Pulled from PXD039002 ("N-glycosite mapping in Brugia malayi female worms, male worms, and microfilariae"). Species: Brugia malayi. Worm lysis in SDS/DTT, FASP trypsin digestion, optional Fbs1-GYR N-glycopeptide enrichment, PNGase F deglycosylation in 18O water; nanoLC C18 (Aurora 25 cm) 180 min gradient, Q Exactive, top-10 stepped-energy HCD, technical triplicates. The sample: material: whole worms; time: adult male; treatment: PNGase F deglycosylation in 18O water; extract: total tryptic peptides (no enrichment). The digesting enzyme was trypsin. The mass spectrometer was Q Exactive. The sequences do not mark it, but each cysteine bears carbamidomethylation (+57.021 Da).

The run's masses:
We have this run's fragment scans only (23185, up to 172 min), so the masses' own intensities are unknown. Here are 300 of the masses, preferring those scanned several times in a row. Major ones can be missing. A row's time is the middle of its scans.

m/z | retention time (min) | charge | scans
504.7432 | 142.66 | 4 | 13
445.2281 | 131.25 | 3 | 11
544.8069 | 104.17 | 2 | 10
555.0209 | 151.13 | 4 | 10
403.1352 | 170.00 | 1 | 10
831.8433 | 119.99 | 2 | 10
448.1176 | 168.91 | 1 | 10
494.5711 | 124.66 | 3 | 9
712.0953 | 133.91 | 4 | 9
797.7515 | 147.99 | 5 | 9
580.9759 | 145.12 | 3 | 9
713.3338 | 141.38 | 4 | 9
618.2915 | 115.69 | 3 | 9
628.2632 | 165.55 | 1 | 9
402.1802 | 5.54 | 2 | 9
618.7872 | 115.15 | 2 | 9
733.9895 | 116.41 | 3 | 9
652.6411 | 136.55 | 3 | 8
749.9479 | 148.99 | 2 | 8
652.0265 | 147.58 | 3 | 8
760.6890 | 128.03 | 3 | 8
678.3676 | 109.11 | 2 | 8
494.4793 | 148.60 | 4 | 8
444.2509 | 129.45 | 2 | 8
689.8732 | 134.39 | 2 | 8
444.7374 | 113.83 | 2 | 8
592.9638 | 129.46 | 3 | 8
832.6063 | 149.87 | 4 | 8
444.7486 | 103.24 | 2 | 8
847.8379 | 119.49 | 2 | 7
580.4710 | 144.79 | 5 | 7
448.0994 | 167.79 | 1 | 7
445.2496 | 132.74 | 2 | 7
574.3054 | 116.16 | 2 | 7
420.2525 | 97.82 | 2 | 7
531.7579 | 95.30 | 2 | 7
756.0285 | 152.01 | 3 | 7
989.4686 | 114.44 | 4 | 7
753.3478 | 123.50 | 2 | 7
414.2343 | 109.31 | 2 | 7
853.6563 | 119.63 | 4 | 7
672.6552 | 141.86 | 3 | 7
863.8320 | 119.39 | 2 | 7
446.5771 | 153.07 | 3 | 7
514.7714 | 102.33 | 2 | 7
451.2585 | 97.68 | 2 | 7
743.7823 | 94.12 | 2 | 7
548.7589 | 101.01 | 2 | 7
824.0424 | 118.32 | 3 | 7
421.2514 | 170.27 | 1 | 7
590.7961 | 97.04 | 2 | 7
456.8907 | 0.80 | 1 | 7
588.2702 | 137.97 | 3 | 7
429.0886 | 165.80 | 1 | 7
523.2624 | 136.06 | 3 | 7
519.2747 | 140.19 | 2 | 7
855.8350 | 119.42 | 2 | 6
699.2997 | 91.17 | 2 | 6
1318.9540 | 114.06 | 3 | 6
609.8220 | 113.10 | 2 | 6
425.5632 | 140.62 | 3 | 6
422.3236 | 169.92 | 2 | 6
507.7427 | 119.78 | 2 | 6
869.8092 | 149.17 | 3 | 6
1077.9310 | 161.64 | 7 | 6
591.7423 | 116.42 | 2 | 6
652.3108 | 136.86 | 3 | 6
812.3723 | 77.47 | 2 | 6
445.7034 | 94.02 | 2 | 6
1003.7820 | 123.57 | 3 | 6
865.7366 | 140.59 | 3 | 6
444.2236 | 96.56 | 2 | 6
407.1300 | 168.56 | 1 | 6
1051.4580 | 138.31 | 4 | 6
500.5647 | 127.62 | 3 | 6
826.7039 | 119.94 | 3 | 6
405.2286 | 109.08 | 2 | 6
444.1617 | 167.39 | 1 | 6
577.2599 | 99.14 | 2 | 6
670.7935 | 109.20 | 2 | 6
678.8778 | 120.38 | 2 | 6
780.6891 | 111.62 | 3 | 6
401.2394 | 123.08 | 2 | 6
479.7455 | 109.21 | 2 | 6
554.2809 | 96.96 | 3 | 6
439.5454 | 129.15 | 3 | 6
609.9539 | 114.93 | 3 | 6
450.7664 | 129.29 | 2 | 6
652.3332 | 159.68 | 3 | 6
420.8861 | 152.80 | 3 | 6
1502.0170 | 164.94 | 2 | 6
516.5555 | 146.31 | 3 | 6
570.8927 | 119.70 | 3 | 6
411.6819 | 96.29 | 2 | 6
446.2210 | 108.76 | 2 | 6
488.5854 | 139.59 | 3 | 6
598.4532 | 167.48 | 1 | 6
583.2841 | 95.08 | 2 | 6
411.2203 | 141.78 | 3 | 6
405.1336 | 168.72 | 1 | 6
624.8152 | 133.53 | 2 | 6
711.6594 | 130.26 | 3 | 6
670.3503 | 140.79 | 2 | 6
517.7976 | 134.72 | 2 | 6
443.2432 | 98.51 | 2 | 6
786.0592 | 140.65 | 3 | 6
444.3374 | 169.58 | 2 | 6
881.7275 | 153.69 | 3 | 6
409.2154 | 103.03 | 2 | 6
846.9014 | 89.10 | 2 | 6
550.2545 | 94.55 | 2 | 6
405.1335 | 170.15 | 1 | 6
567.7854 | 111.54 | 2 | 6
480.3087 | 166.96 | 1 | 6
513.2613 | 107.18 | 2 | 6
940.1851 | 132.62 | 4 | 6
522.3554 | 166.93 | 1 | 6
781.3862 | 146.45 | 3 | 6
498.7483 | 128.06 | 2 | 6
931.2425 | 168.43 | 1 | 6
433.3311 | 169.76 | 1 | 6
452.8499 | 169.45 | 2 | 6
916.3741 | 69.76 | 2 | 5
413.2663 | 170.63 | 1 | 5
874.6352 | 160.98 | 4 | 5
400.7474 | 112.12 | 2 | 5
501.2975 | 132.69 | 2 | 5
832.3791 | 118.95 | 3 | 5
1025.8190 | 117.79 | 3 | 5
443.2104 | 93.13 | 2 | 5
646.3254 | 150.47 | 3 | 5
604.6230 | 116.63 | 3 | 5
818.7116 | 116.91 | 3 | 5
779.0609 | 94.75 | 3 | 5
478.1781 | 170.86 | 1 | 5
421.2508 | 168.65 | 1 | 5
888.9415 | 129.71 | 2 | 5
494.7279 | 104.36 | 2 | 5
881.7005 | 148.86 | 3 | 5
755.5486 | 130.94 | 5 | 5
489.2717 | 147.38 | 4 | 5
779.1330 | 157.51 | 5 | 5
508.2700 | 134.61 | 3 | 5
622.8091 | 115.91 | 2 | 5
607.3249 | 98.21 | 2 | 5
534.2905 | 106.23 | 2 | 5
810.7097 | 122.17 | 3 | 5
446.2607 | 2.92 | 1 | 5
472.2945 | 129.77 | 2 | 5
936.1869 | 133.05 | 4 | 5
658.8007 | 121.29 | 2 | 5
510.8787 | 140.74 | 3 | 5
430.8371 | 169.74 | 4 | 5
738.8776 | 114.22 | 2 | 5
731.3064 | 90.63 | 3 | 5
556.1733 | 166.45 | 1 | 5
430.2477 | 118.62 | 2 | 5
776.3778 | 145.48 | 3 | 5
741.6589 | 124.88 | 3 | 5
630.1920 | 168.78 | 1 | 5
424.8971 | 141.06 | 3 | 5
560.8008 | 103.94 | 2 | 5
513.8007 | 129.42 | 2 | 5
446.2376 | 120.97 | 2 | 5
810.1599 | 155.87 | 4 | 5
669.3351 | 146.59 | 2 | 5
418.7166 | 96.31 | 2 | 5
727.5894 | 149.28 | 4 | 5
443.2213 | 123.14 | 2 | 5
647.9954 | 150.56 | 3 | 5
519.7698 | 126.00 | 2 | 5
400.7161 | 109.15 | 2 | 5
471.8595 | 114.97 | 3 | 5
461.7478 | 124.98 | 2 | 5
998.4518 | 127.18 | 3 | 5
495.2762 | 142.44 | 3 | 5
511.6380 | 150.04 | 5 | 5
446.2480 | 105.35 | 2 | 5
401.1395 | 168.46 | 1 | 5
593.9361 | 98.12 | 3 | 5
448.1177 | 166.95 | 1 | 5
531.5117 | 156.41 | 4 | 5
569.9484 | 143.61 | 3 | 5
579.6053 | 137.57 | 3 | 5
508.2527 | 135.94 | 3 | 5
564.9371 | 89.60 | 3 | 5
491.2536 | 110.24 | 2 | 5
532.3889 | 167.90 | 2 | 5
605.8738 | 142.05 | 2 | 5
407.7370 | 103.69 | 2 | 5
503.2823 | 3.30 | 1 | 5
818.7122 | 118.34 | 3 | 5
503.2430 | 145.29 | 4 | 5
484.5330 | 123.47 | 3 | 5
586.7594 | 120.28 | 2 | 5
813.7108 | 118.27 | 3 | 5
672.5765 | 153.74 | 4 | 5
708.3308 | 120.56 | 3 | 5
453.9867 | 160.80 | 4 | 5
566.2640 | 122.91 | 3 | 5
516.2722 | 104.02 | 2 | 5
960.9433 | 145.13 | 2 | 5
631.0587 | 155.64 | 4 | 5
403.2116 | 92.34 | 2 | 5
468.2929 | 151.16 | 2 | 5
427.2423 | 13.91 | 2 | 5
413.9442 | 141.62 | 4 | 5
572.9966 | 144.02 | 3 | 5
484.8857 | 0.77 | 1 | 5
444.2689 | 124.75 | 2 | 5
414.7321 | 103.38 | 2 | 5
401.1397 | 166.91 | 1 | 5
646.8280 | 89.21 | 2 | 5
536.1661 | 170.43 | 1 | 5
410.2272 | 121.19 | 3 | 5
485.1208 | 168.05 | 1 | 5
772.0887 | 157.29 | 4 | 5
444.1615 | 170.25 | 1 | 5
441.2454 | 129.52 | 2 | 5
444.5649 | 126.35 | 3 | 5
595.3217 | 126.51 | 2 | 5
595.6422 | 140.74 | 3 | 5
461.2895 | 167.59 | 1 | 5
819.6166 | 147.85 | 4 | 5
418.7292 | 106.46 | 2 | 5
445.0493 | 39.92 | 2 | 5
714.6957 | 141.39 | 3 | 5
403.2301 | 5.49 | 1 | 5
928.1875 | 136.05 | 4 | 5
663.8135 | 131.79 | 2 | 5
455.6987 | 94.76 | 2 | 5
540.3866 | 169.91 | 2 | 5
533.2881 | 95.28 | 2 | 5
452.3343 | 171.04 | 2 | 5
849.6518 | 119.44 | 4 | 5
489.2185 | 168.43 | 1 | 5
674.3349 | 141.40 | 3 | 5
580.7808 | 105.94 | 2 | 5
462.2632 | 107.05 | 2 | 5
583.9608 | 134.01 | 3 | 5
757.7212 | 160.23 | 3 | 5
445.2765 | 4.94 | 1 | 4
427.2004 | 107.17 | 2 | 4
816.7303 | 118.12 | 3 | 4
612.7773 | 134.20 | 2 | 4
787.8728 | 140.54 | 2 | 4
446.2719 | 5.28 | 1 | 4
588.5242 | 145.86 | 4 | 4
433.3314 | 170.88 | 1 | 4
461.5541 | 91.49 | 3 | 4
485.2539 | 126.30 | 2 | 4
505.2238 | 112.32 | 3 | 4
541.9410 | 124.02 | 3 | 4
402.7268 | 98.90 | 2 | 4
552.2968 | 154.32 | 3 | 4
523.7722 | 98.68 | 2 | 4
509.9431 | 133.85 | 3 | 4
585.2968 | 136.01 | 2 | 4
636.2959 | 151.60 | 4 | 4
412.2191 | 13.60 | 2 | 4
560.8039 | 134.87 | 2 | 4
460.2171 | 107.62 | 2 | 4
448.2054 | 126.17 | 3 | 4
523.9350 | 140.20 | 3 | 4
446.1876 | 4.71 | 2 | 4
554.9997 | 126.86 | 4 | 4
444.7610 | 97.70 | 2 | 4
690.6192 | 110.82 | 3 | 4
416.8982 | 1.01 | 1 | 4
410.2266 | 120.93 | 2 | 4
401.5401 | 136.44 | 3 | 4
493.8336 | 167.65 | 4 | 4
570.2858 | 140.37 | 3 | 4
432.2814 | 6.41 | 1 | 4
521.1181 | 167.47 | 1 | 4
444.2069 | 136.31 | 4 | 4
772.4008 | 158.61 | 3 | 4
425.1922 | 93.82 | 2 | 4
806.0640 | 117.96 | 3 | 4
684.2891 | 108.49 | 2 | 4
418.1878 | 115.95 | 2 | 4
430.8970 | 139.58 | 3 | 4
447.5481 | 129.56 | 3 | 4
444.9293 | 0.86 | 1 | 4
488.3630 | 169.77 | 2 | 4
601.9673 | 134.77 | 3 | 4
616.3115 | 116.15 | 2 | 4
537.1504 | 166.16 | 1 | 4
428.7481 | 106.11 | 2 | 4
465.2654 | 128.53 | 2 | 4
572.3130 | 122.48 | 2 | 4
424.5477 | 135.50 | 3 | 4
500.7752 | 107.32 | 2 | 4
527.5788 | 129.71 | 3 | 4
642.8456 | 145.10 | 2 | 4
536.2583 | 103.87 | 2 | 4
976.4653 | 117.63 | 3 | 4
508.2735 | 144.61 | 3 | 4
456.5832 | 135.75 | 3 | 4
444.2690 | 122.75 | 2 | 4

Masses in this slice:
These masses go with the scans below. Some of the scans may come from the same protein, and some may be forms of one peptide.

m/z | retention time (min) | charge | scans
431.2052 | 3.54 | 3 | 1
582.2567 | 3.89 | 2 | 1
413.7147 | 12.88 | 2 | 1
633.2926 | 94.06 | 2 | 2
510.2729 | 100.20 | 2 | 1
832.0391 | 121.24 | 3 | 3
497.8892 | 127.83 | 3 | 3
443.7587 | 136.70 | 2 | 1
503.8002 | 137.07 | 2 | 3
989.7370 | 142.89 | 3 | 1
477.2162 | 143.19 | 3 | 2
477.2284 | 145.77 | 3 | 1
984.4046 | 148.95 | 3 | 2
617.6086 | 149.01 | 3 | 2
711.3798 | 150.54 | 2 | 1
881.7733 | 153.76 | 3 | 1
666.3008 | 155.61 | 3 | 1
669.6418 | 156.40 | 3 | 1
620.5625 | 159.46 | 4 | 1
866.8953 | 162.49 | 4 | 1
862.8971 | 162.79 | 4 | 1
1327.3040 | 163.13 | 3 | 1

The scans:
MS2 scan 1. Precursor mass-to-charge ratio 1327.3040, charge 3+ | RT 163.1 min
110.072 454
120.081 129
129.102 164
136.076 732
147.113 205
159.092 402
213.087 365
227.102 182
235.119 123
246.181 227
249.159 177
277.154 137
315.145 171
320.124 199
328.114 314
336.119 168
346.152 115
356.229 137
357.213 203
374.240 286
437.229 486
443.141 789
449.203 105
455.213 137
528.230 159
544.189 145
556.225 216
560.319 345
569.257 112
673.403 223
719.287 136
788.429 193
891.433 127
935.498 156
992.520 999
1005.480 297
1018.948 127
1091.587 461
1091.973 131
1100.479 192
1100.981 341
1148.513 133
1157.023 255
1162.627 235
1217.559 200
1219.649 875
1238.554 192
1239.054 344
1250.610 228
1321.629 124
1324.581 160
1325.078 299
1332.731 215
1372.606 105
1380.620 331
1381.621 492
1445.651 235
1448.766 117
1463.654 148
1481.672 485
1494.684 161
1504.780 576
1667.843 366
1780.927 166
What it could be:
#1 WIHPEIDNPDYTPDDDLYLYGDIGAVGFDLWQVK | high, 90%
From: Calreticulin (bma-crt-1, A0A0J9XSV8)
Marked peaks:
imm H: 110.072
imm F: 120.081
y1-H2O: 129.102
imm Y: 136.076
y1: 147.113
imm W: 159.092
int(PD): 213.087
int(PE): 227.102
int(HP): 235.119
y2: 246.181
int(LY-CO): 249.159
int(LY): 277.154
int(WQ): 315.145
int(GFD): 320.124
int(PDD): 328.114
int(YGD): 336.119
y3-H2O: 356.229
y3-NH3: 357.213
y3: 374.240
b3: 437.229
int(PDDD): 443.141
int(LYGD): 449.203
int(PEID): 455.213
int(PDDDL): 556.225
y4: 560.319
int(PEIDN): 569.257
y5: 673.403
int(PDDDLY): 719.287
y6: 788.429
b7: 891.433
y7: 935.498
y8: 992.520
b8: 1005.480
b17++: 1018.948
y9: 1091.587
b18-NH3++: 1091.973
b18++: 1100.479
b18++ isotope: 1100.981
b19-NH3++: 1148.513
b19++: 1157.023
y10: 1162.627
b10: 1217.559
y11: 1219.649
b20++: 1238.554
b20++ isotope: 1239.054
parent-NH3+++: 1321.629
b22++: 1324.581
b22++ isotope: 1325.078
y12: 1332.731
b23-NH3++: 1372.606
b11: 1380.620
b11 isotope: 1381.621
b12-H2O: 1463.654
b12: 1481.672
b26++: 1494.684
y14: 1504.780
y15: 1667.843
y16: 1780.927

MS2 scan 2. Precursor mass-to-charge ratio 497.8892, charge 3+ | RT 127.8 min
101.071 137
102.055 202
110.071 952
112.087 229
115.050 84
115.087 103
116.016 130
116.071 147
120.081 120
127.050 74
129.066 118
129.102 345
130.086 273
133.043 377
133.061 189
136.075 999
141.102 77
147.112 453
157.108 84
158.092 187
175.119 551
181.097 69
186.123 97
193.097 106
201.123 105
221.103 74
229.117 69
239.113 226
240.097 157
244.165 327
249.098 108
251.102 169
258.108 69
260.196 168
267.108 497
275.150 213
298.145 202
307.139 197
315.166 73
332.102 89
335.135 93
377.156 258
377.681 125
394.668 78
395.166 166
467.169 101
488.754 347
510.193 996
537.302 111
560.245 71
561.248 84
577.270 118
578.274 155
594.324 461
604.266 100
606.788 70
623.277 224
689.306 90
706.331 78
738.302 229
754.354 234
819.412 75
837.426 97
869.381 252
What it could be:
#1 HEQDIDCGGGYIK | very high, 99%
From: Calreticulin (bma-crt-1, A0A0J9XSV8)
Marked peaks:
imm Q: 101.071
imm E: 102.055
imm H: 110.071
int(GG): 115.050
y1-H2O: 129.102
y1-NH3: 130.086
imm C(cam): 133.043
imm Y: 136.075
y1: 147.112
int(DI-CO): 201.123
int(DI): 229.117
a2: 239.113
int(EQ-H2O): 240.097
b2-H2O: 249.098
int(EQ): 258.108
y2: 260.196
b2: 267.108
int(CGGG): 332.102
int(GGGY): 335.135
b3-H2O: 377.156
y7++: 377.681
b3: 395.166
b4: 510.193
y5: 537.302
y6: 594.324
b5: 623.277
b6: 738.302
y7: 754.354
y8: 869.381

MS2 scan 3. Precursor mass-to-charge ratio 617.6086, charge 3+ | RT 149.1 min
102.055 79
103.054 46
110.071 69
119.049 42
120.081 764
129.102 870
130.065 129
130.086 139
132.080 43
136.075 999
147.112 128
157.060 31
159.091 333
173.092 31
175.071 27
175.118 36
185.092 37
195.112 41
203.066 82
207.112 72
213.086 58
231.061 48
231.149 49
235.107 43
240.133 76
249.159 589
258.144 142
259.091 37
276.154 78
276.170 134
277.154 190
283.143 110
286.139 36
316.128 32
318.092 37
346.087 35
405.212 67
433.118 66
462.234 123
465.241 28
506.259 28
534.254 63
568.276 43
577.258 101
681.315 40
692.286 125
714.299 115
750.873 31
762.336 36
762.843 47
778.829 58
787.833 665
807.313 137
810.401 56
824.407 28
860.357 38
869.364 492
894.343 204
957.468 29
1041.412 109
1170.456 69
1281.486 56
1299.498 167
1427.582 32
What it could be:
#1 IYFKEEFSDDDWEK | very high, 99%
From: Calreticulin (bma-crt-1, A0A0J9XSV8)
Marked peaks:
imm E: 102.055
imm F: 120.081
y1-H2O: 129.102
y1-NH3: 130.086
imm Y: 136.075
y1: 147.112
imm W: 159.091
int(SD-CO): 175.071
int(SD): 203.066
int(FS-CO): 207.112
int(DD): 231.061
int(FS): 235.107
a2: 249.159
y2-H2O: 258.144
int(EE): 259.091
y2: 276.154
int(FK): 276.170
b2: 277.154
int(WE): 316.128
int(SDD): 318.092
int(DDD): 346.087
int(FKE): 405.212
int(SDDD): 433.118
y3: 462.234
int(FKEE): 534.254
int(YFKE): 568.276
y4: 577.258
y5: 692.286
y11++: 714.299
y12-H2O++: 778.829
y12++: 787.833
y6: 807.313
b6: 810.401
y13-H2O++: 860.357
y13++: 869.364
y7: 894.343
b7: 957.468
y8: 1041.412
y9: 1170.456
y10-H2O: 1281.486
y10: 1299.498
y11: 1427.582

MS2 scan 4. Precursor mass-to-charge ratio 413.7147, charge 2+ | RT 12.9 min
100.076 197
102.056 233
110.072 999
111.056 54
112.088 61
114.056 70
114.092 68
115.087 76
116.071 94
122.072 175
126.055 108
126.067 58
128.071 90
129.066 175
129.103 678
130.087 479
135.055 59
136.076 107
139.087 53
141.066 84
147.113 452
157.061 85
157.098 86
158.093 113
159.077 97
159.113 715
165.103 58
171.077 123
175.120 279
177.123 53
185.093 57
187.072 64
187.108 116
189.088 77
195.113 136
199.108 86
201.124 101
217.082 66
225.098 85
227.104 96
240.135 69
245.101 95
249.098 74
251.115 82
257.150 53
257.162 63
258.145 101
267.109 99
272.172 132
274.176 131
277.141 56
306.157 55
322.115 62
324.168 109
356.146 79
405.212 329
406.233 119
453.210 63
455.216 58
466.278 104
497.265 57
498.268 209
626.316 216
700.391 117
What it could be: unassigned

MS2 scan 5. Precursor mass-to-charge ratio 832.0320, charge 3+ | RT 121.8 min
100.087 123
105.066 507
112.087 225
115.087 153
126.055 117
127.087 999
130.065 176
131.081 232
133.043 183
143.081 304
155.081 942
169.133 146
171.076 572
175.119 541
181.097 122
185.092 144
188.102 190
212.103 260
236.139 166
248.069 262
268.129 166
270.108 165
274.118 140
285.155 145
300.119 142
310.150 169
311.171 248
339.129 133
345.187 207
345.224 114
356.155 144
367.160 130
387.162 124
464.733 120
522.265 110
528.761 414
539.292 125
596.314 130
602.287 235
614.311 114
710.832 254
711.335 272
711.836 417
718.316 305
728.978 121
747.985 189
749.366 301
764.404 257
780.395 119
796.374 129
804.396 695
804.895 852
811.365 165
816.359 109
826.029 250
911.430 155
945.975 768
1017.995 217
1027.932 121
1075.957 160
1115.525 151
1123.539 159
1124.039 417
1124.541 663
What it could be: no confident match

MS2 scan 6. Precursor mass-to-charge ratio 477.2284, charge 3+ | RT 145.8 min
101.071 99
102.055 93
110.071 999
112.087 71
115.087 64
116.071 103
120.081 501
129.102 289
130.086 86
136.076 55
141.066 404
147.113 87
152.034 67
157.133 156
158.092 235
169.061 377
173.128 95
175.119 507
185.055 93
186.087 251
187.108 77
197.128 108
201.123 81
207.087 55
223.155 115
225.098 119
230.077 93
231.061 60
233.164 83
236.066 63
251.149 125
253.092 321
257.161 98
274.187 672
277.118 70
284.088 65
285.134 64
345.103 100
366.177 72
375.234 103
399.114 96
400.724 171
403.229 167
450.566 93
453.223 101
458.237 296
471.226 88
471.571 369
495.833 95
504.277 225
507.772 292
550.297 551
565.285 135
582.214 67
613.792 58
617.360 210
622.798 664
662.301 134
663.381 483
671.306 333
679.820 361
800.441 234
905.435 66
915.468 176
What it could be:
#1 ANDDVDHLFEVR | very high, 99%
From: Coatomer subunit epsilon (Bma-cope-1, A0A0H5SFL8)
Marked peaks:
imm E: 102.055
imm H: 110.071
imm R-NH3: 112.087
imm F: 120.081
a2: 158.092
b2-NH3: 169.061
y1: 175.119
b2: 186.087
int(HL-CO): 223.155
int(DH-CO): 225.098
int(ND): 230.077
int(DD): 231.061
int(HL): 251.149
int(DH): 253.092
y2-NH3: 257.161
y2: 274.187
int(FE): 277.118
b3-NH3: 284.088
int(NDD): 345.103
int(DHL): 366.177
b4-NH3: 399.114
y6++: 400.724
y3: 403.229
y7++: 458.237
parent-H2O+++: 471.226
y8++: 507.772
y4: 550.297
y9++: 565.285
y10-H2O++: 613.792
y10++: 622.798
y5: 663.381
y11-NH3++: 671.306
y11++: 679.820
y6: 800.441
y7: 915.468

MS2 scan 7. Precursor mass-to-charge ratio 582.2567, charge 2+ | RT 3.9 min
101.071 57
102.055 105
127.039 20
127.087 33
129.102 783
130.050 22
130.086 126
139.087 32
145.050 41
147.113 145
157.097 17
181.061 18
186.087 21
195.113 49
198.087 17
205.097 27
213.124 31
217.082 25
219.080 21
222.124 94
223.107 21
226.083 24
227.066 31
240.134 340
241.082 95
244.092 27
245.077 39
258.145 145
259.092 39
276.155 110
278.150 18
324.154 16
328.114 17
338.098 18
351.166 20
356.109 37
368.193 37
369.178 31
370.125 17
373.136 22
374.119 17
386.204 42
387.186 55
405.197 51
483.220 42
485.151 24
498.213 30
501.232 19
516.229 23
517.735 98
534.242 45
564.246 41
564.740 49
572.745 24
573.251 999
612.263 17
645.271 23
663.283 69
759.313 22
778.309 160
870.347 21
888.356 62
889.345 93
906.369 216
What it could be:
#1 EKQDEEEEK | very high, 99%
From: Calreticulin (bma-crt-1, A0A0J9XSV8)
Marked peaks:
imm Q: 101.071
a1: 102.055
y1-H2O: 129.102
y1-NH3: 130.086
y1: 147.113
int(DE-CO): 217.082
int(DE-H2O): 227.066
b2-H2O: 240.134
int(EE-H2O): 241.082
int(QD): 244.092
int(DE): 245.077
b2: 258.145
int(EE): 259.092
y2: 276.155
int(DEE-H2O): 356.109
b3-H2O: 368.193
b3-NH3: 369.178
int(QDE): 373.136
int(DEE): 374.119
b3: 386.204
y3-H2O: 387.186
y3: 405.197
b4-H2O: 483.220
b4: 501.232
y4-H2O: 516.229
y8++: 517.735
y4: 534.242
parent-H2O++: 573.251
b5-H2O: 612.263
y5-H2O: 645.271
y5: 663.283
b6: 759.313
y6: 778.309
b7-H2O: 870.347
b7: 888.356
y7-NH3: 889.345
y7: 906.369

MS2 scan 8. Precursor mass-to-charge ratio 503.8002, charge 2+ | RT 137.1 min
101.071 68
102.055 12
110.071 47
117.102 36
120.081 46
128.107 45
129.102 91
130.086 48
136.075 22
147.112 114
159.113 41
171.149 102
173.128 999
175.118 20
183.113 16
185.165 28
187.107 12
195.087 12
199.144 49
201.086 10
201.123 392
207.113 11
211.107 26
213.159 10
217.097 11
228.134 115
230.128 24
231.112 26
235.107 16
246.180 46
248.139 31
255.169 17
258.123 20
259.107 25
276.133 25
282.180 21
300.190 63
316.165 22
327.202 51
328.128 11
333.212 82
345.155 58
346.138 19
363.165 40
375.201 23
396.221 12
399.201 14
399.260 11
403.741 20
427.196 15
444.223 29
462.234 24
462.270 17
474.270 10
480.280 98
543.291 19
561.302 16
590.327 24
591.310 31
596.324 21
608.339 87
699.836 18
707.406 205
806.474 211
What it could be:
#1 SLVVQFSVK | very high, 99%
From: Calreticulin (bma-crt-1, A0A0J9XSV8)
Marked peaks:
imm Q: 101.071
imm F: 120.081
y1-H2O: 129.102
y1-NH3: 130.086
y1: 147.112
int(SV-CO): 159.113
int(VV-CO): 171.149
a2: 173.128
b2-H2O: 183.113
int(LV-CO): 185.165
int(SV): 187.107
int(VV): 199.144
b2: 201.123
int(FS-CO): 207.113
int(LV): 213.159
int(FS-H2O): 217.097
int(VQ): 228.134
int(FS): 235.107
y2: 246.180
int(QF-CO): 248.139
int(QF): 276.133
b3-H2O: 282.180
b3: 300.190
int(VVQ): 327.202
y3: 333.212
int(QFS-H2O): 345.155
int(QFS): 363.165
int(VQF): 375.201
b4: 399.260
y7++: 403.741
int(VQFS): 462.234
y4-H2O: 462.270
int(VVQF): 474.270
y4: 480.280
y5-H2O: 590.327
y5-NH3: 591.310
y5: 608.339
y6: 707.406
y7: 806.474

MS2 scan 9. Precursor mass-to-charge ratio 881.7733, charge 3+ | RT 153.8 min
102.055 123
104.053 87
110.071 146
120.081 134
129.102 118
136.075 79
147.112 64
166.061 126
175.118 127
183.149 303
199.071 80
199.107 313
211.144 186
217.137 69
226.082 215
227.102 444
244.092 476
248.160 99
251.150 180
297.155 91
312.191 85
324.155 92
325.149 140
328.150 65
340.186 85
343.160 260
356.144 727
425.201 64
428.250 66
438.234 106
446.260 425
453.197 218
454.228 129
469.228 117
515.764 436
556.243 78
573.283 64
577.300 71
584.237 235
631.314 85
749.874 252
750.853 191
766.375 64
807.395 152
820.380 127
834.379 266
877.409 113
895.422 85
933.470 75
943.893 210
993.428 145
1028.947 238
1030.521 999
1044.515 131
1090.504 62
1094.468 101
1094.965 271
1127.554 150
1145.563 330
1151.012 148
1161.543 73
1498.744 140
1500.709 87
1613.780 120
What it could be:
#1 IHPPEEMPLTPEEIPIENMPTTK | very high, 99%
From: Bm12877 (Bm12877, A0A0J9Y4R1)
Marked peaks:
imm E: 102.055
imm M: 104.053
imm H: 110.071
y1-H2O: 129.102
y1: 147.112
int(PL-CO): 183.149
int(TP): 199.107
int(PL): 211.144
int(PE): 227.102
y2: 248.160
b2: 251.150
int(PLT): 312.191
int(PPE): 324.155
int(TPE): 328.150
int(EIP): 340.186
int(PEE): 356.144
y4-H2O: 428.250
y4: 446.260
int(PPEE): 453.197
int(PIEN): 454.228
int(PEEI): 469.228
y9++: 515.764
b10++: 573.283
y5: 577.300
int(PPEEM): 584.237
y13++: 749.874
b13++: 750.853
b14++: 807.395
y7: 820.380
b7: 834.379
y8: 933.470
y9: 1030.521
b9: 1044.515
b10-H2O: 1127.554
b10: 1145.563
y13: 1498.744
b13: 1500.709
b14: 1613.780
Further peaks fit a co-eluting peptide: ENVLMAVSCDTFDASKEDINNDR (3+, m/z 881.73): y1 175.118, b2 244.092, b3 343.160, y5 631.314, y9 1090.504, y10 1161.543

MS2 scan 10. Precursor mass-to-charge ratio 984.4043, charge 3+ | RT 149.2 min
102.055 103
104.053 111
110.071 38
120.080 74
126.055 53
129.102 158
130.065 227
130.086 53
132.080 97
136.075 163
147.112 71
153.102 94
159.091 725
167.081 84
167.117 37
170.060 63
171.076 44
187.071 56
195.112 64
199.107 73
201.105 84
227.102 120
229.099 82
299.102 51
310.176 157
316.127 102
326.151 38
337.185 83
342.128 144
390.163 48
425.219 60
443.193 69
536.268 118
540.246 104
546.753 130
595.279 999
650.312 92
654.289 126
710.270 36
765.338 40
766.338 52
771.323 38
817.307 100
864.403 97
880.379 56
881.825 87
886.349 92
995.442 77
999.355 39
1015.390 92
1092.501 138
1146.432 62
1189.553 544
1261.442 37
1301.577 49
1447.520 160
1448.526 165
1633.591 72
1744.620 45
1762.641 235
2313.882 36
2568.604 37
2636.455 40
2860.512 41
What it could be:
#1 KPEDWDDEMDGEWEPPMVDNPEYK | very high, 99%
From: Calreticulin (bma-crt-1, A0A0J9XSV8)
Marked peaks:
imm E: 102.055
imm M: 104.053
y1-H2O: 129.102
y1-NH3: 130.086
imm Y: 136.075
y1: 147.112
imm W: 159.091
int(PP-CO): 167.117
int(GE): 187.071
int(PP): 195.112
int(PM-CO): 201.105
b4-NH3++: 227.102
int(PM): 229.099
y2: 310.176
int(EW): 316.127
int(PPM): 326.151
b3-H2O: 337.185
int(PED): 342.128
int(PEY): 390.163
int(PPMV): 425.219
int(PMVD): 443.193
y4: 536.268
int(PPMVD): 540.246
y9++: 546.753
y10++: 595.279
y5: 650.312
int(PPMVDN): 654.289
y6: 765.338
b6: 771.323
b13++: 817.307
y7: 864.403
b14++: 881.825
b7: 886.349
y8: 995.442
b8: 1015.390
y9: 1092.501
b9: 1146.432
y10: 1189.553
b10: 1261.442
y11-NH3: 1301.577
b12: 1447.520
b12 isotope: 1448.526
b13: 1633.591
b14-H2O: 1744.620
b14: 1762.641

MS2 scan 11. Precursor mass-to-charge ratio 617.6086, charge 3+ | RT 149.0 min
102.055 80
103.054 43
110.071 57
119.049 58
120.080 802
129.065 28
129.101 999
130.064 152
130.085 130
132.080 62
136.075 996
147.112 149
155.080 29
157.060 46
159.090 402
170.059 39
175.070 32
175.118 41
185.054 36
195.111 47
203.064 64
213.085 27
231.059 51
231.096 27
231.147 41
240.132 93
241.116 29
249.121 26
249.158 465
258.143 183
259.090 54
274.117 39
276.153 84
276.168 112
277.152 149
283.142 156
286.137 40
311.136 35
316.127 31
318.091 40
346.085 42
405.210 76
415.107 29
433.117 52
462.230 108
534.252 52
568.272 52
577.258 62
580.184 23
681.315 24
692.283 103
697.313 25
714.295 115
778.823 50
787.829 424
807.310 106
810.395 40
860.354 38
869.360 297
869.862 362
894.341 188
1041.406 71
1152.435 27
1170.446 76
The same precursor as scan 3 and at about the same time. The peaks in common include that scan's y5, y6, y7, y8, y9, y11++, y12++ and y13++.
What it could be:
#1 IYFKEEFSDDDWEK | very high, 99%
From: Calreticulin (bma-crt-1, A0A0J9XSV8)
Marked peaks:
imm E: 102.055
imm F: 120.080
y1-H2O: 129.101
y1-NH3: 130.085
imm Y: 136.075
y1: 147.112
imm W: 159.090
int(SD-CO): 175.070
int(SD-H2O): 185.054
int(SD): 203.064
int(DD): 231.059
int(EE-CO): 231.096
a2: 249.158
y2-H2O: 258.143
int(EE): 259.090
y2: 276.153
int(FK): 276.168
b2: 277.152
int(YF-CO): 283.142
int(YF): 311.136
int(WE): 316.127
int(SDD): 318.091
int(DDD): 346.085
int(FKE): 405.210
int(SDDD): 433.117
y3: 462.230
int(FKEE): 534.252
int(YFKE): 568.272
y4: 577.258
y5: 692.283
y11++: 714.295
y12-H2O++: 778.823
y12++: 787.829
y6: 807.310
b6: 810.395
y13-H2O++: 860.354
y13++: 869.360
y13++ isotope: 869.862
y7: 894.341
y8: 1041.406
y9-H2O: 1152.435
y9: 1170.446

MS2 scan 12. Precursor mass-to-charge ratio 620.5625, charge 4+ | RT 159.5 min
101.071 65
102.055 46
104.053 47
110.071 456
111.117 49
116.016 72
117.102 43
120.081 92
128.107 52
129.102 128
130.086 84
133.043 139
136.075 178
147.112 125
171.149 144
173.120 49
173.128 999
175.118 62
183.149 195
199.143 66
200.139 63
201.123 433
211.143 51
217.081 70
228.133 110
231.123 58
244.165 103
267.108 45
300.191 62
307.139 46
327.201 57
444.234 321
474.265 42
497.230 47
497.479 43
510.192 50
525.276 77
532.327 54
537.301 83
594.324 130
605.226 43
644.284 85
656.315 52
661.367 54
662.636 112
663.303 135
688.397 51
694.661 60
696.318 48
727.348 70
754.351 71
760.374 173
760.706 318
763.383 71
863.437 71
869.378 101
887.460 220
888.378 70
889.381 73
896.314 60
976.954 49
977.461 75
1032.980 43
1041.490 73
Against scan 2, this peptide measures about 987.58 Da heavier. Recurring here: scan 2's y1, y5, y6, y7 and y8.
What it could be:
#1 SLVVQFSVKHEQDIDCGGGYIK | high, 90%
From: Calreticulin (bma-crt-1, A0A0J9XSV8)
Marked peaks:
imm Q: 101.071
imm E: 102.055
imm H: 110.071
imm F: 120.081
y1-H2O: 129.102
y1-NH3: 130.086
imm C(cam): 133.043
imm Y: 136.075
y1: 147.112
int(VV-CO): 171.149
a2: 173.128
int(VV): 199.143
int(VQ-CO): 200.139
b2: 201.123
int(VQ): 228.133
int(HE): 267.108
b3: 300.191
int(VVQ): 327.201
int(HEQD): 510.192
y5: 537.301
y6: 594.324
y19+++: 727.348
y7: 754.351
y20+++: 760.374
y20+++ isotope: 760.706
b15++: 863.437
y8: 869.378
y17++: 976.954
y17++ isotope: 977.461

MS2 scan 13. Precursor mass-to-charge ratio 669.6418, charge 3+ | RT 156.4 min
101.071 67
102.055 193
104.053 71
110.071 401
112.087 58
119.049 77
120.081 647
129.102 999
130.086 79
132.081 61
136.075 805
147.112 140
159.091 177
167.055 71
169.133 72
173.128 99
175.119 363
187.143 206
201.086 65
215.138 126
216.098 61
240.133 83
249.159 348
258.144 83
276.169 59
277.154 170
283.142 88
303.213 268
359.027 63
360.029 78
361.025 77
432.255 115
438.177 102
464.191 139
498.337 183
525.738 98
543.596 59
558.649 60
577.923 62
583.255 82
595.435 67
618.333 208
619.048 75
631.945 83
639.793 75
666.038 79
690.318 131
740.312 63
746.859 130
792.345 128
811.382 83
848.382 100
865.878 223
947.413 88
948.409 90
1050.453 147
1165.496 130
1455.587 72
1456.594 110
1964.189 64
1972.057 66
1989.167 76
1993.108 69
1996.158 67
Relative to scan 3, the neutral mass is about 156.10 Da heavier. Recurring here: that scan's b2. Moved by the same mass: that scan's y1 to 303.213 (y2 here), y2 to 432.255 (y3 here), y3 to 618.333 (y4 here), y5 to 848.382 (y6 here), y7 to 1050.453 (y8 here).
What it could be:
#1 IYFKEEFSDDDWEKR | very high, 99%
From: Calreticulin (bma-crt-1, A0A0J9XSV8)
Marked peaks:
imm E: 102.055
imm R-NH3: 112.087
imm F: 120.081
imm Y: 136.075
imm W: 159.091
y1: 175.119
int(KE-H2O): 240.133
a2: 249.159
int(KE): 258.144
int(FK): 276.169
b2: 277.154
y2: 303.213
y3: 432.255
y4: 618.333
y14+++: 631.945
y12++: 792.345
y6: 848.382
y13++: 865.878
y14++: 947.413
y8: 1050.453
y11: 1455.587
y11 isotope: 1456.594

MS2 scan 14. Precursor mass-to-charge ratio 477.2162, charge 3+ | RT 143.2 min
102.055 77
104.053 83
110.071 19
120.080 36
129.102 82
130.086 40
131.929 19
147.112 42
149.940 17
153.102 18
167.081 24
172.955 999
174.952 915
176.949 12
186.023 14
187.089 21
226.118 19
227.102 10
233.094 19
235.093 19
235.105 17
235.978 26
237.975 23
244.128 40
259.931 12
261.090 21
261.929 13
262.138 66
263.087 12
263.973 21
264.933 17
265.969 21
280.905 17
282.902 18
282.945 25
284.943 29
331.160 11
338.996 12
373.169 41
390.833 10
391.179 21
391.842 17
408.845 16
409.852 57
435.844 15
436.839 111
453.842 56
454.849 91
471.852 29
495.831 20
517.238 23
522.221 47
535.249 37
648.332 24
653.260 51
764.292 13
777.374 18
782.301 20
What it could be:
#1 KDFGSLEMMEDK | very high, 99%
From: Superoxide dismutase (Bm13778, A0A0K0IYY8)
Marked peaks:
imm E: 102.055
imm M: 104.053
imm F: 120.080
y1-H2O: 129.102
y1-NH3: 130.086
y1: 147.112
y3-H2O++: 187.089
b2-H2O: 226.118
b2-NH3: 227.102
b2: 244.128
y2: 262.138
y3-H2O: 373.169
y3: 391.179
b5-H2O: 517.238
y4: 522.221
b5: 535.249
b6: 648.332
y5: 653.260
y6-H2O: 764.292
b7: 777.374
y6: 782.301

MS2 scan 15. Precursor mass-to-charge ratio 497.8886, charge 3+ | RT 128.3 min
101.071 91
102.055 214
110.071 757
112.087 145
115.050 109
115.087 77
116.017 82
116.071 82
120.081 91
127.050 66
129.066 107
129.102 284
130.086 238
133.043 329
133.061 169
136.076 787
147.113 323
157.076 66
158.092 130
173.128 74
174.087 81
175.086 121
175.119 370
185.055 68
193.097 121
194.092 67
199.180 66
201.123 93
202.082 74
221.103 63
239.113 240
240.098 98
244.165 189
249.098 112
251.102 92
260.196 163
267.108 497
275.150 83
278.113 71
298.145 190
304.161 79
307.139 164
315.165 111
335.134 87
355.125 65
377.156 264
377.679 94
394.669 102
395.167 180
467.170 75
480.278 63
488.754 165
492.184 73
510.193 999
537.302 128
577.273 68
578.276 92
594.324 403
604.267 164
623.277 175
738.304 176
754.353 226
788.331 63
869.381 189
The same precursor as scan 2. Shared peaks include scan 2's b6, y1, y2, y5, y6, y7, y7++ and y8.
What it could be:
#1 HEQDIDCGGGYIK | very high, 99%
From: Calreticulin (bma-crt-1, A0A0J9XSV8)
Marked peaks:
imm Q: 101.071
imm E: 102.055
imm H: 110.071
int(GG): 115.050
y1-H2O: 129.102
y1-NH3: 130.086
imm C(cam): 133.043
imm Y: 136.076
y1: 147.113
a2: 239.113
b2-H2O: 249.098
y2: 260.196
b2: 267.108
int(GGY): 278.113
int(GGGY): 335.134
b3-H2O: 377.156
y7++: 377.679
b3: 395.167
y4: 480.278
b4-H2O: 492.184
b4: 510.193
y5: 537.302
y6: 594.324
y11-H2O++: 604.267
b5: 623.277
b6: 738.304
y7: 754.353
y8: 869.381

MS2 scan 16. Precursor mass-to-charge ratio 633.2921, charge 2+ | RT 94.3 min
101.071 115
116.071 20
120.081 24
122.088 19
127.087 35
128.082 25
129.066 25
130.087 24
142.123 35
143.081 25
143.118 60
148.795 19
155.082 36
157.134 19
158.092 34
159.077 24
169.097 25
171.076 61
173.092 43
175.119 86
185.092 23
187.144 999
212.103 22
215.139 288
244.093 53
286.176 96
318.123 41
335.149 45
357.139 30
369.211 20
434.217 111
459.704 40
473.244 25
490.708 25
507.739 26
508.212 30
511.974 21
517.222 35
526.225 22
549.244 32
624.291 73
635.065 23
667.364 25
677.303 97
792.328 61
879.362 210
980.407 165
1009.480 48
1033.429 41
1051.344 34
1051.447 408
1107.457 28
What it could be:
#1 TIATSDQDVCR | very high, 99%
From: Bm357 (Bm357, A0A0H5S594)
Marked peaks:
imm Q: 101.071
int(AT-H2O): 155.082
y1-NH3: 158.092
int(AT): 173.092
y1: 175.119
a2: 187.144
b2: 215.139
int(DQ): 244.093
b3: 286.176
y2-NH3: 318.123
y2: 335.149
b4-H2O: 369.211
y3: 434.217
y8++: 490.708
y9-H2O++: 517.222
y9++: 526.225
y4: 549.244
parent-H2O++: 624.291
y5: 677.303
y6: 792.328
y7: 879.362
y8: 980.407
y9-H2O: 1033.429
y9: 1051.447

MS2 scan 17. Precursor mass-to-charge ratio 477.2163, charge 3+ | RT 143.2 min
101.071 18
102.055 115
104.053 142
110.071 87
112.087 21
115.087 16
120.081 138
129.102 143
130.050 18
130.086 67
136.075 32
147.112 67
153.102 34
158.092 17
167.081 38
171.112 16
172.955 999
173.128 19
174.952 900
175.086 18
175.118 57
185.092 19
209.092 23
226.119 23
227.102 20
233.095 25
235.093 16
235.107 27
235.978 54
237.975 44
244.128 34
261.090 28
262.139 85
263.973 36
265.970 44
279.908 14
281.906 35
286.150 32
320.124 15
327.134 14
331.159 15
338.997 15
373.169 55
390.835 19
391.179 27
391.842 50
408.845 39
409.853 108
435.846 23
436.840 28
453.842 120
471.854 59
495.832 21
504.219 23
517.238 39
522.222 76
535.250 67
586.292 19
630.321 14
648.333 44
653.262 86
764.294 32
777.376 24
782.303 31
Same precursor as scan 14 and at about the same time. Recurring here: that scan's b6, b7, y1, y2, y3, y4, y5 and y6.
What it could be:
#1 KDFGSLEMMEDK | very high, 99%
From: Superoxide dismutase (Bm13778, A0A0K0IYY8)
Marked peaks:
imm E: 102.055
imm M: 104.053
imm F: 120.081
y1-H2O: 129.102
y1-NH3: 130.086
y1: 147.112
b2-H2O: 226.119
b2-NH3: 227.102
b2: 244.128
y2: 262.139
int(DFG): 320.124
y5++: 327.134
y3-H2O: 373.169
y3: 391.179
b5-H2O: 517.238
y4: 522.222
b5: 535.250
b6-H2O: 630.321
b6: 648.333
y5: 653.262
y6-H2O: 764.294
b7: 777.376
y6: 782.303

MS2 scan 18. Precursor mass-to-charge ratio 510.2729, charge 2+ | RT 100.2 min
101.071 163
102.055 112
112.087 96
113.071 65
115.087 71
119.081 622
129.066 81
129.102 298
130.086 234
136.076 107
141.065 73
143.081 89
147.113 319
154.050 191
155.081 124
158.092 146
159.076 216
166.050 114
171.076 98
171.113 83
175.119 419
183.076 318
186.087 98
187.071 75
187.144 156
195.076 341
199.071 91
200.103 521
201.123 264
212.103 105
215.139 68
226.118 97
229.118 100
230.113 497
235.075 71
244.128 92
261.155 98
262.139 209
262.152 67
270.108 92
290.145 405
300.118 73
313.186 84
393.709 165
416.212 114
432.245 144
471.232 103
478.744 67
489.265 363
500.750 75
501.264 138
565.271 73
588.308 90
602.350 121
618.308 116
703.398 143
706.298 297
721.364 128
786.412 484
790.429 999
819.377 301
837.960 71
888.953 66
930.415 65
What it could be:
#1 TQSTIGGIDK | very high, 99%
From: protein-ribulosamine 3-kinase (Bm9442, A0A4E9FHY7)
Marked peaks:
imm Q: 101.071
y1-H2O: 129.102
y1-NH3: 130.086
y1: 147.113
b2-H2O: 212.103
b2: 230.113
y2-H2O: 244.128
y2: 262.139
b3-NH3: 300.118
y4: 432.245
y5: 489.265
parent-H2O++: 501.264
y6: 602.350
y7: 703.398
y8: 790.429

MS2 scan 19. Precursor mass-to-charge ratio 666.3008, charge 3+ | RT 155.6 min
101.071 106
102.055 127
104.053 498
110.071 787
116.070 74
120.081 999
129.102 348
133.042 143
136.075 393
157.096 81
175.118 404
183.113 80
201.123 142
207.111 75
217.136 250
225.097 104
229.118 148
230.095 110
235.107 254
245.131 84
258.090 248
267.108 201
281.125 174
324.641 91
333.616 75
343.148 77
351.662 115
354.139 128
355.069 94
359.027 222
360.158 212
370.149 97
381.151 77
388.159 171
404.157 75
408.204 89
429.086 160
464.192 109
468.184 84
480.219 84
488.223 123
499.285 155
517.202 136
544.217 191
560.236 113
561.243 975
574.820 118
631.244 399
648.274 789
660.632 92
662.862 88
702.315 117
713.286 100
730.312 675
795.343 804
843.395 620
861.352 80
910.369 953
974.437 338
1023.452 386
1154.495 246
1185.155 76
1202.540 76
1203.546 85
What it could be:
#1 YSHENVIMLDFSPCER | very high, 99%
From: Eukaryotic translation initiation factor 3 subunit B (bma-eif-3.b, A0A0H5S798)
Marked peaks:
imm E: 102.055
imm M: 104.053
imm H: 110.071
imm F: 120.081
imm C(cam): 133.042
imm Y: 136.075
y1: 175.118
int(LD-CO): 201.123
int(FS-CO): 207.111
int(IM-CO): 217.136
int(SH): 225.097
int(LD): 229.118
int(PC-CO): 230.095
int(FS): 235.107
int(IM): 245.131
int(PC): 258.090
int(HE): 267.108
y4++: 281.125
y5++: 324.641
int(SHE): 354.139
int(MLD): 360.158
b3-H2O: 370.149
int(HEN): 381.151
b3: 388.159
y3: 464.192
int(SHEN): 468.184
int(HENV): 480.219
b4: 517.202
y4-NH3: 544.217
y4: 561.243
b5: 631.244
y5: 648.274
a6: 702.315
b6-NH3: 713.286
b6: 730.312
y6: 795.343
b7: 843.395
y7: 910.369
b8: 974.437
y8: 1023.452
y9: 1154.495
b10: 1202.540
b10 isotope: 1203.546

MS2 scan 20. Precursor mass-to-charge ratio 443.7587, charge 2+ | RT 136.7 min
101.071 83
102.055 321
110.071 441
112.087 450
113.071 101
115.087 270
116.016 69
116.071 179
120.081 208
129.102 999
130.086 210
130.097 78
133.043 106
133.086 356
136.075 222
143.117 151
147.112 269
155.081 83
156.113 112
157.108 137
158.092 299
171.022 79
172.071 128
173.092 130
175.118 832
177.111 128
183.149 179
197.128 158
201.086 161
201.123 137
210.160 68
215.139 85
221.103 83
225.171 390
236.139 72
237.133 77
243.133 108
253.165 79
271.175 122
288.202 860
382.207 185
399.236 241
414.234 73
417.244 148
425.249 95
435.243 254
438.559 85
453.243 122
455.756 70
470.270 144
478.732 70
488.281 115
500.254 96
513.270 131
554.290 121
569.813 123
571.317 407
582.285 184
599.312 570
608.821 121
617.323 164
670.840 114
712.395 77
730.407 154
What it could be:
#1 RIEAELR | low, 50%
#2 RLEAELR | low, 50%
I/L variants: identical fragment masses.
From: RNA helicase (Bma-cgh-1, A0A4E9FBG8)
Marked peaks (best match):
imm E: 102.055
imm R-NH3: 112.087
y1-H2O: 157.108
y1-NH3: 158.092
y1: 175.118
b2-NH3: 253.165
y2-NH3: 271.175
y2: 288.202
b3-NH3: 382.207
b3: 399.236
y3: 417.244
parent-NH3++: 435.243
b4-NH3: 453.243
b4: 470.270
y4: 488.281
a5: 571.317
b5-NH3: 582.285
b5: 599.312
y5: 617.323
b6: 712.395
y6: 730.407

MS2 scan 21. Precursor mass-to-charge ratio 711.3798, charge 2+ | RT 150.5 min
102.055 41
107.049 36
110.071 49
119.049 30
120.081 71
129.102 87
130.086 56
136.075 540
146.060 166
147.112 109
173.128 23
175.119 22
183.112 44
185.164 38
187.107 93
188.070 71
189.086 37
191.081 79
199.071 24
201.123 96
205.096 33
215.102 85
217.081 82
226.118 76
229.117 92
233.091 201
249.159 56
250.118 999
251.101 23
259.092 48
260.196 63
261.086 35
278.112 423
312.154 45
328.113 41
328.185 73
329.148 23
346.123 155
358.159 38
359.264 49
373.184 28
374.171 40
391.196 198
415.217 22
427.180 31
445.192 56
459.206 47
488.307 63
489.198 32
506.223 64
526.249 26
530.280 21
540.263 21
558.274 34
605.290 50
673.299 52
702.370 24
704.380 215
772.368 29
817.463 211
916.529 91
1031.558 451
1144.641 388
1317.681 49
What it could be:
#1 NYIDVLSEEVIK | very high, 99%
From: Calcium-transporting ATPase (bma-sca-1, A0A0K0JH45)
Marked peaks:
imm E: 102.055
y1-H2O: 129.102
y1-NH3: 130.086
imm Y: 136.075
y1: 147.112
int(LS-CO): 173.128
int(LS-H2O): 183.112
int(DV-CO): 187.107
int(SE-CO): 189.086
int(SE-H2O): 199.071
int(LS): 201.123
int(DV): 215.102
int(SE): 217.081
int(ID): 229.117
a2: 250.118
int(EE): 259.092
y2: 260.196
b2-NH3: 261.086
b2: 278.112
int(SEE-H2O): 328.113
int(IDV): 328.185
int(SEE): 346.123
int(EEV): 358.159
y3: 359.264
b3-H2O: 373.184
b3-NH3: 374.171
b3: 391.196
int(DVLS): 415.217
int(SEEV): 445.192
int(LSEE): 459.206
y4: 488.307
b4-NH3: 489.198
b4: 506.223
b5: 605.290
parent-H2O++: 702.370
y6: 704.380
y7: 817.463
y8: 916.529
y9: 1031.558
y10: 1144.641

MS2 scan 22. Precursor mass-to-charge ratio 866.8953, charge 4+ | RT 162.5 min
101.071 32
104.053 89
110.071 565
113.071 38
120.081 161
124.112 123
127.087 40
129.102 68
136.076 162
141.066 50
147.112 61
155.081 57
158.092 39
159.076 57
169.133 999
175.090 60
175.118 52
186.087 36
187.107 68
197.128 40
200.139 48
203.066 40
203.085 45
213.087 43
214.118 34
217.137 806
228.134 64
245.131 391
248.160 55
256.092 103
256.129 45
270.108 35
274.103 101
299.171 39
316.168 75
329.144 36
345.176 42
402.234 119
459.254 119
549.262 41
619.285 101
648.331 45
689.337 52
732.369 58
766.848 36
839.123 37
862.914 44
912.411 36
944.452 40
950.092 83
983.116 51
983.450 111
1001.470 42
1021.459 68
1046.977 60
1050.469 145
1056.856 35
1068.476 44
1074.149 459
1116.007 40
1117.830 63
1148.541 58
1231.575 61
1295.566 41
What it could be:
#1 LMASDVNLEDFHGETPYHIM[+15.9949]FGPDICGPGTK | very high, 99%
From: Calreticulin (bma-crt-1, A0A0J9XSV8)
Marked peaks:
imm M: 104.053
imm H: 110.071
imm F: 120.081
int(GP-CO): 127.087
y1-H2O: 129.102
imm Y: 136.076
int(AS-H2O): 141.066
y1: 147.112
int(GP): 155.081
int(AS): 159.076
int(MA-CO): 175.090
int(NL-CO): 200.139
int(SD): 203.066
int(MA): 203.085
int(PD): 213.087
int(VN): 214.118
a2: 217.137
int(NL): 228.134
b2: 245.131
y2: 248.160
int(ASD-H2O): 256.092
int(PGT): 256.129
int(GPD): 270.108
int(ASD): 274.103
b3: 316.168
int(DVN): 329.144
y4: 402.234
y5: 459.254
y6: 619.285
y7: 732.369
y9: 944.452
y25+++: 950.092
y26+++: 983.116
y26+++ isotope: 983.450
y10: 1001.470
y27+++: 1021.459
y19++: 1046.977
y28+++: 1050.469
y29+++: 1074.149
y30+++: 1117.830
y11: 1148.541
y12-CH4SO: 1231.575
y12: 1295.566

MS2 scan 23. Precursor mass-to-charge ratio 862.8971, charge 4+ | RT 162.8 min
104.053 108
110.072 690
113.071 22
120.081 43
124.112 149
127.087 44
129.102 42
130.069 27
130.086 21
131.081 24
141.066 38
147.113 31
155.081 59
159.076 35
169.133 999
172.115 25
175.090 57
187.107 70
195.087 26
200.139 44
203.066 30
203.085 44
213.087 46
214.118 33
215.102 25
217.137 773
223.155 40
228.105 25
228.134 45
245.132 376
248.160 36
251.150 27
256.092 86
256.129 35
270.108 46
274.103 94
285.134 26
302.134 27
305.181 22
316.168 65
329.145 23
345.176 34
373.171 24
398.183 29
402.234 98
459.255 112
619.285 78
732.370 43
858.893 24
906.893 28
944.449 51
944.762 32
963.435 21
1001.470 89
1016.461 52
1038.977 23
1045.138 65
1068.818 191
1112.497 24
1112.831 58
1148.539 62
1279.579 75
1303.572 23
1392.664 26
Compared with scan 22, the neutral mass is about 15.99 Da lighter. The peaks in common include scan 22's y2, y4, y5, y6, y7, y9, y10 and y11. Shifted by that mass, divided by the ion's charge: scan 22's y12 to 1279.579, y19++ to 1038.977, y25+++ to 944.762, y28+++ to 1045.138, y29+++ to 1068.818.
What it could be:
#1 LMASDVNLEDFHGETPYHIMFGPDICGPGTK | very high, 99%
From: Calreticulin (bma-crt-1, A0A0J9XSV8)
Marked peaks:
imm M: 104.053
imm H: 110.072
imm F: 120.081
int(GP-CO): 127.087
y1-H2O: 129.102
y1-NH3: 130.086
int(AS-CO): 131.081
int(AS-H2O): 141.066
y1: 147.113
int(GP): 155.081
int(AS): 159.076
int(MA-CO): 175.090
int(DV-CO): 187.107
int(HG): 195.087
int(NL-CO): 200.139
int(SD): 203.066
int(MA): 203.085
int(PD): 213.087
int(VN): 214.118
int(DV): 215.102
a2: 217.137
int(HI-CO): 223.155
int(NL): 228.134
b2: 245.132
y2: 248.160
int(HI): 251.150
int(ASD-H2O): 256.092
int(PGT): 256.129
int(GPD): 270.108
int(ASD): 274.103
int(FH): 285.134
int(SDV): 302.134
y3: 305.181
b3: 316.168
int(DVN): 329.145
int(ASDV): 373.171
int(PYH): 398.183
y4: 402.234
y5: 459.255
y6: 619.285
y7: 732.370
y9: 944.449
y25+++: 944.762
y10: 1001.470
y19++: 1038.977
y28+++: 1045.138
y29+++: 1068.818
y30+++: 1112.497
y30+++ isotope: 1112.831
y11: 1148.539
y12: 1279.579
y13: 1392.664

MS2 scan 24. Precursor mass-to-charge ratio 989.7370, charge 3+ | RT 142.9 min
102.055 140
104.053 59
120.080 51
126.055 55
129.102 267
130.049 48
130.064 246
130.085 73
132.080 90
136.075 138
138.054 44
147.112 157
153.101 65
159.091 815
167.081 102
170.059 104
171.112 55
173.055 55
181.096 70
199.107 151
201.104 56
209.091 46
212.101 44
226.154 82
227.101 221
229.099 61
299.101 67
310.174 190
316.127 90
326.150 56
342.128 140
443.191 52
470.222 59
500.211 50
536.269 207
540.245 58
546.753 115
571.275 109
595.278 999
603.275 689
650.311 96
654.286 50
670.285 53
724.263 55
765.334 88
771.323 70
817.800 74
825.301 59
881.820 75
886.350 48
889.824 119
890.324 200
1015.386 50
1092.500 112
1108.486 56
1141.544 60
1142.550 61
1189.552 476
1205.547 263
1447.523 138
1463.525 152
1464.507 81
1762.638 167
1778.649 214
Relative to scan 10, this peptide measures about 16.00 Da heavier. The peaks in common include scan 10's y2, y4, y5, y6, y9, y9++, y10 and y10++. Shifted by that mass, divided by the ion's charge: that scan's b12 to 1463.525, b13++ to 825.301, b14 to 1778.649, b14++ to 889.824.
What it could be:
#1 KPEDWDDEM[+15.9949]DGEWEPPMVDNPEYK | moderate, 80%
#2 KPEDWDDEMDGEW[+15.9949]EPPMVDNPEYK | very low, 10%
#3 KPEDWDDEMDGEWEPPM[+15.9949]VDNPEYK | very low, 5%
Same sequence; the site is what is uncertain.
From: Calreticulin (bma-crt-1, A0A0J9XSV8)
Marked peaks (best match):
imm E: 102.055
imm M: 104.053
y1-H2O: 129.102
y1-NH3: 130.085
imm Y: 136.075
y1: 147.112
imm W: 159.091
int(DG): 173.055
int(PM-CO): 201.104
int(NP): 212.101
b2: 226.154
b4-NH3++: 227.101
int(PM): 229.099
y2: 310.174
int(EW): 316.127
int(PPM): 326.150
int(PED): 342.128
int(PMVD): 443.191
b4: 470.222
y4: 536.269
int(PPMVD): 540.245
y9++: 546.753
y10++: 595.278
y5: 650.311
int(PPMVDN): 654.286
y6: 765.334
b6: 771.323
b13++: 825.301
b7: 886.350
b14++: 889.824
b14++ isotope: 890.324
b8: 1015.386
y9: 1092.500
y10: 1189.552
b12: 1463.525
b14: 1778.649

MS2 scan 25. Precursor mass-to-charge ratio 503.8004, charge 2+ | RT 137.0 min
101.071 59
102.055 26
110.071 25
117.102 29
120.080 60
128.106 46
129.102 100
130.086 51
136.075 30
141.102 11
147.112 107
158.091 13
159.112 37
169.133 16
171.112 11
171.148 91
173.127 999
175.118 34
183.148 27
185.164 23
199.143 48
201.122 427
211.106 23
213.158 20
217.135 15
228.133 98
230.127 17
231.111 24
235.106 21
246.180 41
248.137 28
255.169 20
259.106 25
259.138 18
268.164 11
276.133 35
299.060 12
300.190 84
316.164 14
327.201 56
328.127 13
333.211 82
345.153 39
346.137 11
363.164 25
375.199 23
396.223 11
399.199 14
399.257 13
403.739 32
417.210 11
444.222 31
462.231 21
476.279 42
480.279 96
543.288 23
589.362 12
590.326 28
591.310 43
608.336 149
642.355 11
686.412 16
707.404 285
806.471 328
The same precursor as scan 8 and at about the same time. Recurring here: scan 8's y1, y2, y3, y4, y5, y6, y7 and y7++.
What it could be:
#1 SLVVQFSVK | very high, 99%
From: Calreticulin (bma-crt-1, A0A0J9XSV8)
Marked peaks:
imm Q: 101.071
imm F: 120.080
y1-H2O: 129.102
y1-NH3: 130.086
y1: 147.112
int(VV-CO): 171.148
a2: 173.127
int(LV-CO): 185.164
int(VV): 199.143
b2: 201.122
int(LV): 213.158
int(VQ): 228.133
int(FS): 235.106
y2: 246.180
int(QF-CO): 248.137
int(QF): 276.133
b3: 300.190
int(VVQ): 327.201
y3: 333.211
int(QFS-H2O): 345.153
int(QFS): 363.164
int(VQF): 375.199
b4: 399.257
y7++: 403.739
int(VQFS): 462.231
y4: 480.279
y5-H2O: 590.326
y5-NH3: 591.310
y5: 608.336
y6: 707.404
y7: 806.471

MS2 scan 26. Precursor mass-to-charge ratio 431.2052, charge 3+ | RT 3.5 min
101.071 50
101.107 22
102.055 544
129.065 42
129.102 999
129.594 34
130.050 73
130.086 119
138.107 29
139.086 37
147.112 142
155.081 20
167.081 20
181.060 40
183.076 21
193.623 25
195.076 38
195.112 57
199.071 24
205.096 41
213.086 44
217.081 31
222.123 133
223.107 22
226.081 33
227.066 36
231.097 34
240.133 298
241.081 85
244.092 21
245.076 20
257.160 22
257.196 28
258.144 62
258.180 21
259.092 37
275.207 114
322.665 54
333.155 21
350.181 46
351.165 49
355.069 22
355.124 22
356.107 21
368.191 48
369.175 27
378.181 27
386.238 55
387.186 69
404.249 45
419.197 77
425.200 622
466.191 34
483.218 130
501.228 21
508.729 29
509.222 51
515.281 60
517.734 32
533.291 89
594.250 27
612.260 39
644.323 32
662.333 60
Relative to scan 7, the neutral mass is about 128.09 Da heavier. The peaks in common include that scan's b2, b4 and y1. Shifted by that mass: scan 7's y2 to 404.249 (y3 here), y3 to 533.291 (y4 here), y4 to 662.333 (y5 here).
What it could be:
#1 EKQDEEEEKK | very high, 99%
From: Calreticulin (bma-crt-1, A0A0J9XSV8)
Marked peaks:
imm Q: 101.071
imm K: 101.107
a1: 102.055
y1-H2O: 129.102
y2-NH3++: 129.594
y1-NH3: 130.086
y2++: 138.107
y1: 147.112
y3-H2O++: 193.623
int(DE-CO): 217.081
int(DE-H2O): 227.066
int(EE-CO): 231.097
b2-H2O: 240.133
int(EE-H2O): 241.081
int(QD): 244.092
int(DE): 245.076
int(KQ): 257.160
y2-H2O: 257.196
b2: 258.144
y2-NH3: 258.180
int(EE): 259.092
y2: 275.207
y5-H2O++: 322.665
b3-H2O: 368.191
b3-NH3: 369.175
y3-H2O: 386.238
y6-H2O++: 387.186
y3: 404.249
parent-H2O+++: 425.200
b4-H2O: 483.218
b4: 501.228
y8-H2O++: 508.729
y8-NH3++: 509.222
y4-H2O: 515.281
y8++: 517.734
y4: 533.291
b5-H2O: 612.260
y5-H2O: 644.323
y5: 662.333

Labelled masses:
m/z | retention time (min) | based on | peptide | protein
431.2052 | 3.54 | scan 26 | EKQDEEEEKK | bma-crt-1
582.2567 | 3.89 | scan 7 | EKQDEEEEK | bma-crt-1
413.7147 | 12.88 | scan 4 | unlabelled | -
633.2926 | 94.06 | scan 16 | TIATSDQDVCR | Bm357
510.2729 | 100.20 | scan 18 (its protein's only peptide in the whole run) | TQSTIGGIDK | protein-ribulosamine 3-kinase (A0A4E9FHY7) (rests on one peptide)
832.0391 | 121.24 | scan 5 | unlabelled | -
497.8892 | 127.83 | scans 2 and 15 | HEQDIDCGGGYIK | bma-crt-1
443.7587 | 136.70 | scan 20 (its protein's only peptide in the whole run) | RIEAELR (I or L uncertain) | Bma-cgh-1 (rests on one peptide)
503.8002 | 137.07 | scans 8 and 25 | SLVVQFSVK | bma-crt-1
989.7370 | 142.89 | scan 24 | KPEDWDDEM[+15.9949]DGEWEPPMVDNPEYK (site uncertain) | bma-crt-1
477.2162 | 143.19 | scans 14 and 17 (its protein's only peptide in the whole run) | KDFGSLEMMEDK | Superoxide dismutase (A0A0K0IYY8) (rests on one peptide)
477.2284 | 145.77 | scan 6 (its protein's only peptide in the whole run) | ANDDVDHLFEVR | Bma-cope-1 (rests on one peptide)
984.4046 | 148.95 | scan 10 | KPEDWDDEMDGEWEPPMVDNPEYK | bma-crt-1
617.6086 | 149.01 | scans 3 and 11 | IYFKEEFSDDDWEK | bma-crt-1
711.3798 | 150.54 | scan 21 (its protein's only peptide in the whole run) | NYIDVLSEEVIK | bma-sca-1 (rests on one peptide)
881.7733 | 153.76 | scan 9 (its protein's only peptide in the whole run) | IHPPEEMPLTPEEIPIENMPTTK | Bm12877 (A0A0J9Y4R1) (rests on one peptide)
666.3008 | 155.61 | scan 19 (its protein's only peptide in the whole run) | YSHENVIMLDFSPCER | bma-eif-3.b (rests on one peptide)
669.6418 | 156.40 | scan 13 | IYFKEEFSDDDWEKR | bma-crt-1
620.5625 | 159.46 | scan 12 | SLVVQFSVKHEQDIDCGGGYIK | bma-crt-1
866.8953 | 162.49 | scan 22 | LMASDVNLEDFHGETPYHIM[+15.9949]FGPDICGPGTK | bma-crt-1
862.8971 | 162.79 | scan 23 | LMASDVNLEDFHGETPYHIMFGPDICGPGTK | bma-crt-1
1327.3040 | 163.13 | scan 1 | WIHPEIDNPDYTPDDDLYLYGDIGAVGFDLWQVK | bma-crt-1

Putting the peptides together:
- Scans 1, 2, 3, 7, 8, 10, 11, 12, 13, 15, 22, 23, 24, 25 and 26: 10 peptides of Calreticulin (bma-crt-1, A0A0J9XSV8). These scans cover residues 36-50, 105-157, 264-287, 304-337 and 374-383 of its 421 residues.